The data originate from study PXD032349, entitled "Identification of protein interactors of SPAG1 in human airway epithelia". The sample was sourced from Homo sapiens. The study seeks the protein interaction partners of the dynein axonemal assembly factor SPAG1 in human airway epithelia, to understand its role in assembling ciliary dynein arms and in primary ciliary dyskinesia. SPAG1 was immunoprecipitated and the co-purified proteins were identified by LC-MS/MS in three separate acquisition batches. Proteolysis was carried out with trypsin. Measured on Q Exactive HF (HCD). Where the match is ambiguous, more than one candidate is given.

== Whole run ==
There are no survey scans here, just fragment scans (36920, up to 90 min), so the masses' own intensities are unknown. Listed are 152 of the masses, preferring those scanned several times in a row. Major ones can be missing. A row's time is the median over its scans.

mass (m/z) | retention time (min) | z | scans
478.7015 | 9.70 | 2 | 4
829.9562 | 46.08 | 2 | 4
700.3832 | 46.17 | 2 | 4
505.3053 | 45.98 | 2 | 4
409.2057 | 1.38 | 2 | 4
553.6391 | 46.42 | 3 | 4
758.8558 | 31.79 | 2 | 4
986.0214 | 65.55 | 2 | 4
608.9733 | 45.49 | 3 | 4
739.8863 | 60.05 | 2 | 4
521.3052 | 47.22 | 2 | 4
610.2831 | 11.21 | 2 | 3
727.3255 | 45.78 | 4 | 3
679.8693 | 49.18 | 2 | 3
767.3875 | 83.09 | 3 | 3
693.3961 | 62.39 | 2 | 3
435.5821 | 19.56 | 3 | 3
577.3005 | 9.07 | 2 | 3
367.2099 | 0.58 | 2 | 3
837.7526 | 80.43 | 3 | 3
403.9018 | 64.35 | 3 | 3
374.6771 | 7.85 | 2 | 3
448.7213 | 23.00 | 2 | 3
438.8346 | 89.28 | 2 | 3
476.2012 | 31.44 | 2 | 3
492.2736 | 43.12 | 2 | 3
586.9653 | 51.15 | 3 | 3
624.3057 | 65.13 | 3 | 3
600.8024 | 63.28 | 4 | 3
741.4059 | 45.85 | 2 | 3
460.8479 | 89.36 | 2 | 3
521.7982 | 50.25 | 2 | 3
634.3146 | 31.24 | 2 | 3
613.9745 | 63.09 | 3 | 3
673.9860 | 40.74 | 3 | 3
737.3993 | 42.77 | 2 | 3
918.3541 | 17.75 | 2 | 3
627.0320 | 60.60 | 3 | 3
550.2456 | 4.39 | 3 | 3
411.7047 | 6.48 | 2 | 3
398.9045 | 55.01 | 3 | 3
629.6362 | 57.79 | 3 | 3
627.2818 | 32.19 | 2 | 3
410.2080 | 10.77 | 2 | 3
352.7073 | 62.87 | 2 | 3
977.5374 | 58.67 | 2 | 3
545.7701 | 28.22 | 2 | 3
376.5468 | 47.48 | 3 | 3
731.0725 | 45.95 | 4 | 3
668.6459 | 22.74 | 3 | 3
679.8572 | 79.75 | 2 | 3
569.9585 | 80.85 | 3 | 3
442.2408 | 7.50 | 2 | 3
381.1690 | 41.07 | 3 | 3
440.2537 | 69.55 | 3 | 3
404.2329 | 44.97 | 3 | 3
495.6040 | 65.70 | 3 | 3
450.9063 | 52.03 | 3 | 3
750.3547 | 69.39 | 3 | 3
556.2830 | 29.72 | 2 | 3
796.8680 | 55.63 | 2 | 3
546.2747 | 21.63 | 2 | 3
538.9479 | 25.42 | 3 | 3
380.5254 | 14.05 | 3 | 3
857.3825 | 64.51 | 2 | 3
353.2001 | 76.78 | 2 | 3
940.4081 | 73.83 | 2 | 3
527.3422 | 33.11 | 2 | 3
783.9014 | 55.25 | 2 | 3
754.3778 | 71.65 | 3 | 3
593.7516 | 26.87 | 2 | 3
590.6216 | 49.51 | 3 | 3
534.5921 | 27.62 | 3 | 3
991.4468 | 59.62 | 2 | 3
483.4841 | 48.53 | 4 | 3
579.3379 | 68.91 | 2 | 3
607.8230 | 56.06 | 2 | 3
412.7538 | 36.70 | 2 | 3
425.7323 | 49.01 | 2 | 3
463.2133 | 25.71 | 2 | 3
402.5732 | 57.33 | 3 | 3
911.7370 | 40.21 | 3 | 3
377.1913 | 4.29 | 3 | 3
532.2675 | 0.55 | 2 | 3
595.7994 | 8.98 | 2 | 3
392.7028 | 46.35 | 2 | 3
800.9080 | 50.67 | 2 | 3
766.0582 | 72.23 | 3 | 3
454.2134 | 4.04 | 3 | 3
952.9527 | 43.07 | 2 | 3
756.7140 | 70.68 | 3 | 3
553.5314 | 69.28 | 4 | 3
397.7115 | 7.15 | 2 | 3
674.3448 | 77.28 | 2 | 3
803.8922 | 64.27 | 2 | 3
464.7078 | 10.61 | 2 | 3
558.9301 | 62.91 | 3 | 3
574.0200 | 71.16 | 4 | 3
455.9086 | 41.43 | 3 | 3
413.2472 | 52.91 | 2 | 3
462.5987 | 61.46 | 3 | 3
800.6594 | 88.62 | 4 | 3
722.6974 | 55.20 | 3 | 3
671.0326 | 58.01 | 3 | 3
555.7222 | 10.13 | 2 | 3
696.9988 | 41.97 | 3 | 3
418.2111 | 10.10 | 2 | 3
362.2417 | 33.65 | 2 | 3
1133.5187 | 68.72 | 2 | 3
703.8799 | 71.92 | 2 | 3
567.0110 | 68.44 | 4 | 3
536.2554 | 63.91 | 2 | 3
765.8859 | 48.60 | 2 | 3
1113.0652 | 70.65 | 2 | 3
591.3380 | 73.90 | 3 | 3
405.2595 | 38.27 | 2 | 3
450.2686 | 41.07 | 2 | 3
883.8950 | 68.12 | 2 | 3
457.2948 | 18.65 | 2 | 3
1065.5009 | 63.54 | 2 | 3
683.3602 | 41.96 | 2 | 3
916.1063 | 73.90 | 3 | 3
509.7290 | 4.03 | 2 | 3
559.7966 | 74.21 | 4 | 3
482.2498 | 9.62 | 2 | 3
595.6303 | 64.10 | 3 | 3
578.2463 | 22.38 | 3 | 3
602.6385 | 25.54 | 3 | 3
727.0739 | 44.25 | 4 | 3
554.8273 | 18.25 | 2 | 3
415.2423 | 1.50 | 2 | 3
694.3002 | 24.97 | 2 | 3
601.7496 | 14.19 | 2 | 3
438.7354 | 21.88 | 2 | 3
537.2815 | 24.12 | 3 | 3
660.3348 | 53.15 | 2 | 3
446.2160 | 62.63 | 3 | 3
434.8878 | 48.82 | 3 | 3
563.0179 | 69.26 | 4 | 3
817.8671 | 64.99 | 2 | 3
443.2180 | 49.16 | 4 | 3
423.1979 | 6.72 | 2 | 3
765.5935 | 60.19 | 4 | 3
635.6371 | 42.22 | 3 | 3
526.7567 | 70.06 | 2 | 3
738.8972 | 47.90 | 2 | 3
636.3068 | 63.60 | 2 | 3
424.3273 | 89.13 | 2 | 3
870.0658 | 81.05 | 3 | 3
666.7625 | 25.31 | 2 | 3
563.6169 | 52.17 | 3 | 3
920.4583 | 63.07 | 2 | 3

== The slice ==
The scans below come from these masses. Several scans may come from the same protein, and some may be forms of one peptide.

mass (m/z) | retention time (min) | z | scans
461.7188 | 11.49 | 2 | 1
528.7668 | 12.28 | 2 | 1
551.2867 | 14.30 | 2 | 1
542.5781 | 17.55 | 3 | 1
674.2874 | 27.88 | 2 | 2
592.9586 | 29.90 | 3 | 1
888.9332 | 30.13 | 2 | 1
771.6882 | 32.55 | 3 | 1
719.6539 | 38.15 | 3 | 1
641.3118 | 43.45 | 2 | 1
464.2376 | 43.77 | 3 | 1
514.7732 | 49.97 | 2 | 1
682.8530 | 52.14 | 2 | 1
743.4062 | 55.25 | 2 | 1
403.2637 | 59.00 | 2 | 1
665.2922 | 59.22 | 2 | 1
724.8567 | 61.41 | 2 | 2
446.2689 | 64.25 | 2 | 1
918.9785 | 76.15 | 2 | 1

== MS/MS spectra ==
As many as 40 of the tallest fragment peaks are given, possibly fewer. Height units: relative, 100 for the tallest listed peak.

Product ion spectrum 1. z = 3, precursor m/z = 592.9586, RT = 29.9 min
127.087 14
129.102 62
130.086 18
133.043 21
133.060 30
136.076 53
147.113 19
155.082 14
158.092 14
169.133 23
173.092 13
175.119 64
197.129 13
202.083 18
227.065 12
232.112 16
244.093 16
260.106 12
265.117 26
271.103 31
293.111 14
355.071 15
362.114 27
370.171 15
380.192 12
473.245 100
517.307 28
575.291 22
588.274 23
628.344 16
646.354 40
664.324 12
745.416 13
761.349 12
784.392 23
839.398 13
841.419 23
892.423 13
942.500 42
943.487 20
First choice: SHSQASLAGPGPVDPSNR (fairly confident, 90%)
Protein: Cingulin (CGN, Q9P2M7)
Explained peaks:
158.092 → y1-NH3
175.119 → y1
473.245 → y4
588.274 → y5
784.392 → y7
839.398 → b9
841.419 → y8

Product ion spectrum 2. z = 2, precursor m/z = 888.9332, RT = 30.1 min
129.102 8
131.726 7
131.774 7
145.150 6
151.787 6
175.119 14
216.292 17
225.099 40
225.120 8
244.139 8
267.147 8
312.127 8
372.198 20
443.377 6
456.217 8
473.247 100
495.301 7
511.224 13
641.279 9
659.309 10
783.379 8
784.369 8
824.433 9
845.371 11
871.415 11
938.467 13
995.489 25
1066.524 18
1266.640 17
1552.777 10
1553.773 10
First choice: SHSQASLAGPGPVDPSNR (fairly confident, 90%)
Protein: Cingulin (CGN, Q9P2M7)
Explained peaks:
175.119 → y1
225.099 → b2
312.127 → b3
456.217 → y4-NH3
473.247 → y4
511.224 → b5
938.467 → y9
995.489 → y10
1066.524 → y11
1266.640 → y13
1552.777 → y16
1553.773 → y16 13C

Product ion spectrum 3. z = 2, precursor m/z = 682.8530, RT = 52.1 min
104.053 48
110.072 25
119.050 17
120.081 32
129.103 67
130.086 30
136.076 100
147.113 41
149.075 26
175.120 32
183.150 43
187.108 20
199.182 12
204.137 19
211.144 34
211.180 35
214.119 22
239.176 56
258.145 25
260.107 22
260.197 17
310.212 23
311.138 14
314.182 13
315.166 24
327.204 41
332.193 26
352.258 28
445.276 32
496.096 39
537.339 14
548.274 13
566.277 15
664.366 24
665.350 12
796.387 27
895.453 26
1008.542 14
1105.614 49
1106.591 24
First choice: MQPLVMVSSGSTK (fairly confident, 90%)
Protein: Cingulin (CGN, Q9P2M7)
Explained peaks:
104.053 → immonium M
129.103 → y1-H2O
130.086 → y1-NH3
147.113 → y1
260.107 → b2
310.212 → internal PLV
548.274 → y6-H2O
566.277 → y6
665.350 → y7
796.387 → y8
895.453 → y9
1008.542 → y10

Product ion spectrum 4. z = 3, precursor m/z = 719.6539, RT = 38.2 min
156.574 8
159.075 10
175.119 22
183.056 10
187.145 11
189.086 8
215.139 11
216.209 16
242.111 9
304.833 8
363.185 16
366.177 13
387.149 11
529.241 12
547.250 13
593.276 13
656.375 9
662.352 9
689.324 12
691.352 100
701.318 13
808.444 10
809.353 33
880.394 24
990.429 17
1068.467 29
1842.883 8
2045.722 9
First choice: TGGPAYGPSSDVSTASETESEK (fairly confident, 90%)
Protein: RNA-binding protein FXR2 (FXR2, P51116)
Explained peaks:
159.075 → b2
189.086 → internal ST
242.111 → internal GPS
363.185 → y3
366.177 → b5-H2O
387.149 → internal PSSD
529.241 → b6-H2O
547.250 → b6
593.276 → y5
701.318 → b8
809.353 → y7
880.394 → y8
990.429 → b11
1068.467 → y10

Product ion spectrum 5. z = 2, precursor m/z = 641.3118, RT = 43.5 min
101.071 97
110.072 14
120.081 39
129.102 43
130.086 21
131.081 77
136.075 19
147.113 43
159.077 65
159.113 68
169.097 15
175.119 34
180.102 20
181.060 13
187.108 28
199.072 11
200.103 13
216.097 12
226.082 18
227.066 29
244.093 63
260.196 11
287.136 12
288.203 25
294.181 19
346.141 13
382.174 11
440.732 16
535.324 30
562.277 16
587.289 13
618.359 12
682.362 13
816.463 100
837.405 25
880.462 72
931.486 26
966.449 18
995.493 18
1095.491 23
First choice: SAQDPTM(ox)LQFK (confident, 99%)
Protein: Cingulin (CGN, Q9P2M7)
Explained peaks:
101.071 → immonium Q
120.081 → immonium F
129.102 → y1-H2O
130.086 → y1-NH3
131.081 → a2
147.113 → y1
159.077 → b2
287.136 → b3
294.181 → y2
346.141 → internal PTM(ox)
440.732 → y7++
535.324 → y4
562.277 → y9++
587.289 → internal PTM(ox)LQ
618.359 → y5-CH4SO
682.362 → y5
816.463 → y7-CH4SO
880.462 → y7
931.486 → y8-CH4SO
995.493 → y8

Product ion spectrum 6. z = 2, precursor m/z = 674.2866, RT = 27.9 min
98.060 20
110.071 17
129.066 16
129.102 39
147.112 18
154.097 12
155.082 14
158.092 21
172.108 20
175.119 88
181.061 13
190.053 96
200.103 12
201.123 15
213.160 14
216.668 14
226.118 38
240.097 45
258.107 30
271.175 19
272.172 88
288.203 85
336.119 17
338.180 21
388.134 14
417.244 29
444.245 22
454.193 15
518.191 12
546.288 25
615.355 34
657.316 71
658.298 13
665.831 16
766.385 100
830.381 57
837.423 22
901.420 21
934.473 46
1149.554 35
First choice: (ac)-M(ox)EQAPNM(ox)AEPR (confident, 99%)
Protein: Cingulin (CGN, Q9P2M7)
Explained peaks:
158.092 → y1-NH3
175.119 → y1
190.053 → b1
272.172 → y2
454.193 → b4-CH4SO
518.191 → b4
766.385 → y7-CH4SO
830.381 → y7
837.423 → y8-CH4SO
901.420 → y8

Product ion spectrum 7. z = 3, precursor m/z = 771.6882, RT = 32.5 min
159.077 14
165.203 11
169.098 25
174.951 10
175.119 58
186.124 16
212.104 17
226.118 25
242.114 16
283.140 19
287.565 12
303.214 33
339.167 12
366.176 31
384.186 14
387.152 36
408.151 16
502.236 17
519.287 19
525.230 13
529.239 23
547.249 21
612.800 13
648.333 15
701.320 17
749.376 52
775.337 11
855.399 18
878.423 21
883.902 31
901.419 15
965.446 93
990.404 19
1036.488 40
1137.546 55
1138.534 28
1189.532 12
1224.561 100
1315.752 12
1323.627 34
Against scan 4, this peptide measures about 156.10 Da heavier. Shared peaks include that scan's b2, b6 and b8. Moved by the same mass: that scan's y3 to 519.287 (y4 here), y5 to 749.376 (y6 here), y7 to 965.446 (y8 here), y8 to 1036.488 (y9 here), y10 to 1224.561 (y11 here).
First choice: TGGPAYGPSSDVSTASETESEKR (confident, 99%)
Protein: RNA-binding protein FXR2 (FXR2, P51116)
Explained peaks:
159.077 → b2
169.098 → internal PA
175.119 → y1
212.104 → internal GGP
226.118 → internal GPA
242.114 → internal GPS
283.140 → internal GGPA
303.214 → y2
366.176 → b5-H2O
384.186 → b5
387.152 → internal PSSD
519.287 → y4
529.239 → b6-H2O
547.249 → b6
612.800 → y11++
648.333 → y5
701.320 → b8
749.376 → y6
855.399 → y16++
878.423 → y7
883.902 → y17++
965.446 → y8
990.404 → b11
1036.488 → y9
1137.546 → y10
1224.561 → y11
1323.627 → y12

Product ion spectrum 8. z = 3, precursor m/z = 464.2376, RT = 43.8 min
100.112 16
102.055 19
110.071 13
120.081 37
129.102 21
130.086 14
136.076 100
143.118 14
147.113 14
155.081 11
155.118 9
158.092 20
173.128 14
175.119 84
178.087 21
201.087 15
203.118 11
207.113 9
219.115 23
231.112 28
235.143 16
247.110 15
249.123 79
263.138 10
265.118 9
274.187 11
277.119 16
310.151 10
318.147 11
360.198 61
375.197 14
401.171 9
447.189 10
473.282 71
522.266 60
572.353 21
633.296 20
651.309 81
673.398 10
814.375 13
First choice: M(ox)VAEAEATVLGQR (confident, 99%)
Protein: Cingulin (CGN, Q9P2M7)
Explained peaks:
102.055 → immonium E
158.092 → y1-NH3
175.119 → y1
219.115 → a2
247.110 → b2
318.147 → b3
360.198 → y3
447.189 → b4
473.282 → y4
572.353 → y5
673.398 → y6

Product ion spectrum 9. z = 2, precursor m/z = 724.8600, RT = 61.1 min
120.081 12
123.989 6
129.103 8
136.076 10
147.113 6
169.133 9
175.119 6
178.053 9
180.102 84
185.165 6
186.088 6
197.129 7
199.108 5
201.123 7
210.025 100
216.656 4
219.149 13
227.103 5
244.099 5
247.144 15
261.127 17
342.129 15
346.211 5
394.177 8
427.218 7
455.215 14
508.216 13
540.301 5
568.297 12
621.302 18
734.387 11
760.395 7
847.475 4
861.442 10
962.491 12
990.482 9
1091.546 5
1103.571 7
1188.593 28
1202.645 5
First choice: IM(ox)PEDIIINC(cam)SK (confident, 99%)
Protein: DNA topoisomerase 1 (TOP1, P11387)
Explained peaks:
129.103 → y1-H2O
147.113 → y1
197.129 → b2-CH4SO
261.127 → b2
342.129 → internal PED
394.177 → y3
455.215 → internal PEDI
508.216 → y4
568.297 → internal PEDII
621.302 → y5
734.387 → y6
847.475 → y7
962.491 → y8
1091.546 → y9
1188.593 → y10
Another precursor seems to contribute: FVVLETGGEAGITR, charge 2, m/z 724.89; its peaks: y1 175.119, b2 247.144, b3 346.211, y8 760.395, y9 861.442, y10 990.482, y11 1103.571, y12 1202.645

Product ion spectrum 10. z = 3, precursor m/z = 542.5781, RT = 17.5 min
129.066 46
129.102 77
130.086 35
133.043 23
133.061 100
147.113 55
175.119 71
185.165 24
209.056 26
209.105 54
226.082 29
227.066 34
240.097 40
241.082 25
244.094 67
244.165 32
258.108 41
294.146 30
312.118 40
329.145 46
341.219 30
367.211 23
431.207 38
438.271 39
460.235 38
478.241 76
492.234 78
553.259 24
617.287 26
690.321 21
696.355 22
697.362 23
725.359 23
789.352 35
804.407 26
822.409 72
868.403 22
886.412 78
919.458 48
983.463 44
First choice: DQQEAAPPGSVDHM(ox)K (confident, 99%)
Protein: Cingulin (CGN, Q9P2M7)
Explained peaks:
129.102 → y1-H2O
130.086 → y1-NH3
147.113 → y1
226.082 → b2-H2O
227.066 → b2-NH3
244.094 → b2
294.146 → y2
329.145 → internal QEA
367.211 → y3-CH4SO
431.207 → y3
460.235 → y9-CH4SO++
492.234 → y9++
553.259 → internal PPGSVD
725.359 → y7-CH4SO
789.352 → y7
822.409 → y8-CH4SO
868.403 → y8-H2O
886.412 → y8
919.458 → y9-CH4SO
983.463 → y9

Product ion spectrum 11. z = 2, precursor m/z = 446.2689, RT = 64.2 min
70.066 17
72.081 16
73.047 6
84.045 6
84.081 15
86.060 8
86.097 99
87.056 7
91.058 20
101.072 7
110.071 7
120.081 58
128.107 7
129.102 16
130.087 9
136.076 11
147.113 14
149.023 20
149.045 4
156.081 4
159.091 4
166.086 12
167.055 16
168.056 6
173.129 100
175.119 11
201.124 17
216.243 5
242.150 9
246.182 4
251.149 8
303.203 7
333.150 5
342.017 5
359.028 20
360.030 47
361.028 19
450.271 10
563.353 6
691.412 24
First choice: SLGAIFGVK (confident, 99%)
Protein: Sulfide:quinone oxidoreductase, mitochondrial (SQOR, Q9Y6N5)
Explained peaks:
72.081 → immonium V
84.081 → immonium K-NH3
86.097 → immonium L/I
120.081 → immonium F
129.102 → y1-H2O
130.087 → y1-NH3
147.113 → y1
173.129 → a2
201.124 → b2
242.150 → internal LGA
246.182 → y2
303.203 → y3
450.271 → y4
563.353 → y5
691.412 → y7

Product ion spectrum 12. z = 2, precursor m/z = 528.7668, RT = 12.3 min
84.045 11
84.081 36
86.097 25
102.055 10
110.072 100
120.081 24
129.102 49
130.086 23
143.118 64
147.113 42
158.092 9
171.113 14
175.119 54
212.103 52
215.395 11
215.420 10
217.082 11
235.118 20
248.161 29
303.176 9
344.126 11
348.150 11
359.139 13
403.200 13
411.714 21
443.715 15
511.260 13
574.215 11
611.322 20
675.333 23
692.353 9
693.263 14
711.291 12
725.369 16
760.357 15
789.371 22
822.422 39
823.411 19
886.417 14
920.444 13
First choice: AVPNM(ox)PQQR (confident, 99%)
Protein: Ataxin-2 (ATXN2, Q99700)
Explained peaks:
84.045 → immonium Q-NH3
143.118 → a2
158.092 → y1-NH3
171.113 → b2
175.119 → y1
303.176 → y2
359.139 → internal PNM(ox)
411.714 → y7-CH4SO++
443.715 → y7++
511.260 → y4-NH3
675.333 → y5
725.369 → y6-CH4SO
789.371 → y6
822.422 → y7-CH4SO
886.417 → y7

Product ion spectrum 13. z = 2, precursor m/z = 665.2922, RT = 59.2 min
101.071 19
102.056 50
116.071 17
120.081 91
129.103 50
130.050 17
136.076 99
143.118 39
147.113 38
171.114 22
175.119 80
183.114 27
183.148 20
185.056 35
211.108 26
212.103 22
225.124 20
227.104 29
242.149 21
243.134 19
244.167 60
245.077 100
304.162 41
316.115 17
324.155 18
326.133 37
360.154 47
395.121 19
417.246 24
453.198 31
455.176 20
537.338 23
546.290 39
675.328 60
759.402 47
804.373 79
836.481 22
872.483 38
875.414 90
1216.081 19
First choice: (pyro)-QVDEAEEEIER (confident, 99%)
Protein: Cingulin (CGN, Q9P2M7)
Explained peaks:
101.071 → immonium Q
102.056 → immonium E
175.119 → y1
183.114 → a2
211.108 → b2
304.162 → y2
316.115 → internal DEA
326.133 → b3
417.246 → y3
455.176 → b4
546.290 → y4
675.328 → y5
804.373 → y6
875.414 → y7

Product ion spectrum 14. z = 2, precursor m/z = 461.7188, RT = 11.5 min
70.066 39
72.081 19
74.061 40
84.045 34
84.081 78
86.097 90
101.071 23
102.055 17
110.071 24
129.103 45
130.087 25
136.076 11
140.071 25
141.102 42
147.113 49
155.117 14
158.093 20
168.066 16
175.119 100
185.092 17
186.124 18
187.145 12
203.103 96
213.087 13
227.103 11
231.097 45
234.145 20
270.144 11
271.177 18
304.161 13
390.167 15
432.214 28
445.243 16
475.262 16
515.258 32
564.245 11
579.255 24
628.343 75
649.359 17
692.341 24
First choice: TELM(ox)QER (confident, 99%)
Protein: Cingulin (CGN, Q9P2M7)
Explained peaks:
74.061 → a1
84.045 → immonium E-H2O
86.097 → immonium L/I
101.071 → immonium Q
102.055 → immonium E
158.093 → y1-NH3
175.119 → y1
203.103 → a2
213.087 → b2-H2O
231.097 → b2
304.161 → y2
390.167 → internal ELM(ox)
432.214 → y3
515.258 → y4-CH4SO
579.255 → y4
628.343 → y5-CH4SO
692.341 → y5

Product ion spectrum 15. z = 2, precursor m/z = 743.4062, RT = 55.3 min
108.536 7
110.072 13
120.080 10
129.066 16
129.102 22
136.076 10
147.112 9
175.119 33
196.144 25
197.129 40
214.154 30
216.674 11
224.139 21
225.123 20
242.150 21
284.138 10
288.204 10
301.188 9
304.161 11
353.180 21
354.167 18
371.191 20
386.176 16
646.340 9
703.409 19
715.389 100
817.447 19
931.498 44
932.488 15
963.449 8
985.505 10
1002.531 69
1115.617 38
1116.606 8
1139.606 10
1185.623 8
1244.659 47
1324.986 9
First choice: QLEIANNSSQILR (confident, 99%)
Protein: Intraflagellar transport protein 122 homolog (IFT122, Q9HBG6)
Explained peaks:
175.119 → y1
214.154 → a2
224.139 → b2-H2O
225.123 → b2-NH3
242.150 → b2
288.204 → y2
353.180 → b3-H2O
354.167 → b3-NH3
371.191 → b3
703.409 → y6
817.447 → y7
931.498 → y8
985.505 → y9-NH3
1002.531 → y9
1115.617 → y10
1244.659 → y11

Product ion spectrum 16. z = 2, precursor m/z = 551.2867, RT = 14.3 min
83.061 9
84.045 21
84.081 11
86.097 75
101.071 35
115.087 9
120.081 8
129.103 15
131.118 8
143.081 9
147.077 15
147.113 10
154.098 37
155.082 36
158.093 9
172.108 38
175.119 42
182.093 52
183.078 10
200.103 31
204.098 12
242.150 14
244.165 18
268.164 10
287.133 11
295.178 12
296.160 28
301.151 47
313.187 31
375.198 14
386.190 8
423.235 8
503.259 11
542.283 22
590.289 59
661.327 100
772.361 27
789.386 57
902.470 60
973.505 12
First choice: QALQASQAER (confident, 99%)
Protein: Cingulin (CGN, Q9P2M7)
Explained peaks:
84.045 → immonium E-H2O
86.097 → immonium L/I
101.071 → a1
158.093 → y1-NH3
172.108 → a2
175.119 → y1
182.093 → b2-H2O
183.078 → b2-NH3
200.103 → b2
242.150 → internal LQ
287.133 → y2-NH3
295.178 → b3-H2O
296.160 → b3-NH3
313.187 → b3
375.198 → y3
386.190 → y7-H2O++
423.235 → b4-H2O
503.259 → y4
542.283 → parent-H2O++
590.289 → y5
661.327 → y6
772.361 → y7-NH3
789.386 → y7
902.470 → y8
973.505 → y9

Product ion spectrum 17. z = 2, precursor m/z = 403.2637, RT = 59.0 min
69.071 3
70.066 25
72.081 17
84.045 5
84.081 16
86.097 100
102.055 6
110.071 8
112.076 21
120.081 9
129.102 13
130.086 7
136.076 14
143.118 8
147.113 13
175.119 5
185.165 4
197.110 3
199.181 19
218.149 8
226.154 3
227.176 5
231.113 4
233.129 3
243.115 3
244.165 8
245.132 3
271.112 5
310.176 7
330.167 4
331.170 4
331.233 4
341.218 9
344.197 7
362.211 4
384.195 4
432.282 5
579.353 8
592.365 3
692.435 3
First choice: ILFTLAK (confident, 99%)
Protein: Intraflagellar transport protein 122 homolog (IFT122, Q9HBG6)
Explained peaks:
84.081 → immonium K-NH3
86.097 → immonium L/I
120.081 → immonium F
129.102 → y1-H2O
130.086 → y1-NH3
147.113 → y1
199.181 → a2
218.149 → y2
227.176 → b2
331.233 → y3
432.282 → y4
579.353 → y5
692.435 → y6

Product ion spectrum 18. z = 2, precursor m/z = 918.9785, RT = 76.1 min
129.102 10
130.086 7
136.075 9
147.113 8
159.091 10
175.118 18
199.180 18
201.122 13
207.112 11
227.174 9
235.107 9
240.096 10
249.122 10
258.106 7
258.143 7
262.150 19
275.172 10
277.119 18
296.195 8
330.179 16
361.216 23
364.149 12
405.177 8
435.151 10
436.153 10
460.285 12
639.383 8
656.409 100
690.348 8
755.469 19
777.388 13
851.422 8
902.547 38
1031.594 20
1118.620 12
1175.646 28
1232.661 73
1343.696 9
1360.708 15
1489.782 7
First choice: LSFEQGGSEFVPVVVSR (confident, 99%)
Protein: Intraflagellar transport protein 122 homolog (IFT122, Q9HBG6)
Explained peaks:
175.118 → y1
201.122 → b2
207.112 → internal SF-CO
235.107 → internal SF
240.096 → internal EQ-H2O
249.122 → internal FE-CO
258.106 → internal EQ
262.150 → y2
277.119 → internal FE
296.195 → internal VPV
330.179 → b3-H2O
361.216 → y3
364.149 → internal SFE
405.177 → internal FEQ
460.285 → y4
639.383 → y6-NH3
656.409 → y6
755.469 → y7
902.547 → y8
1031.594 → y9
1118.620 → y10
1175.646 → y11
1232.661 → y12
1343.696 → y13-NH3
1360.708 → y13
1489.782 → y14

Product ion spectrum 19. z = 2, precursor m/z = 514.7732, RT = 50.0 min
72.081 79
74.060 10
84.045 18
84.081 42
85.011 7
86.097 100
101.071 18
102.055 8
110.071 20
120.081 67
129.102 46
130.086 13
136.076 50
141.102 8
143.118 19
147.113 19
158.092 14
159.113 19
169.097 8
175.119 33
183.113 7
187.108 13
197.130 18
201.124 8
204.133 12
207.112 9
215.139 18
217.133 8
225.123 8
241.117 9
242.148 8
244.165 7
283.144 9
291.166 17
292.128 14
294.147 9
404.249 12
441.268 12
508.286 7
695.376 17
First choice: VSFYQLSGK (confident, 99%)
Protein: Intraflagellar transport protein 122 homolog (IFT122, Q9HBG6)
Explained peaks:
72.081 → immonium V
84.045 → immonium Q-NH3
84.081 → immonium K-NH3
86.097 → immonium L/I
101.071 → immonium Q
120.081 → immonium F
129.102 → y1-H2O
130.086 → y1-NH3
136.076 → immonium Y
147.113 → y1
159.113 → a2
169.097 → b2-H2O
183.113 → internal LS-H2O
187.108 → b2
201.124 → internal LS
204.133 → y2
242.148 → internal QL
291.166 → y3
292.128 → internal YQ
404.249 → y4
695.376 → y6

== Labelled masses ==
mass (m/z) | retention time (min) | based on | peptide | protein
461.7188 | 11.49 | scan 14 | TELM(ox)QER | CGN
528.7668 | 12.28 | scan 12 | AVPNM(ox)PQQR | ATXN2
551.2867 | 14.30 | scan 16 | QALQASQAER | CGN
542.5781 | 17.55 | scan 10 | DQQEAAPPGSVDHM(ox)K | CGN
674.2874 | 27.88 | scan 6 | (ac)-M(ox)EQAPNM(ox)AEPR | CGN
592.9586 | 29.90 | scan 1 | SHSQASLAGPGPVDPSNR | CGN
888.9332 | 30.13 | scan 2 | SHSQASLAGPGPVDPSNR | CGN
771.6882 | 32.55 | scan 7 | TGGPAYGPSSDVSTASETESEKR | FXR2
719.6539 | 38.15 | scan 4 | TGGPAYGPSSDVSTASETESEK | FXR2
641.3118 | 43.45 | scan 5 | SAQDPTM(ox)LQFK | CGN
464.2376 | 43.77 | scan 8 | M(ox)VAEAEATVLGQR | CGN
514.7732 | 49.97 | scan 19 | VSFYQLSGK | IFT122
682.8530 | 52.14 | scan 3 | MQPLVMVSSGSTK | CGN
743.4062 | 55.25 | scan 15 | QLEIANNSSQILR | IFT122
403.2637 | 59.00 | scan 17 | ILFTLAK | IFT122
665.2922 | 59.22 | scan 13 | (pyro)-QVDEAEEEIER | CGN
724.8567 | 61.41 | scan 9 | IM(ox)PEDIIINC(cam)SK | TOP1
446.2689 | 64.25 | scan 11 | SLGAIFGVK | SQOR
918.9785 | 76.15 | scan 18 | LSFEQGGSEFVPVVVSR | IFT122

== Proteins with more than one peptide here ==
- Scans 1, 2, 3, 5, 6, 8, 10, 13, 14 and 16: 9 peptides of Cingulin (CGN, Q9P2M7). These scans cover residues 1-11, 135-152, 283-293, 301-315, 344-356, 705-717, 920-929, 1004-1010 and 1113-1123 of its 1203 residues.
- Scans 4 and 7: 2 peptides of RNA-binding protein FXR2 (FXR2, P51116). These scans cover residues 438-460 of its 673 residues.
- Scans 15, 17, 18 and 19: 4 peptides of Intraflagellar transport protein 122 homolog (IFT122, Q9HBG6). These scans cover residues 263-271, 998-1004, 1124-1136 and 1154-1170 of its 1241 residues.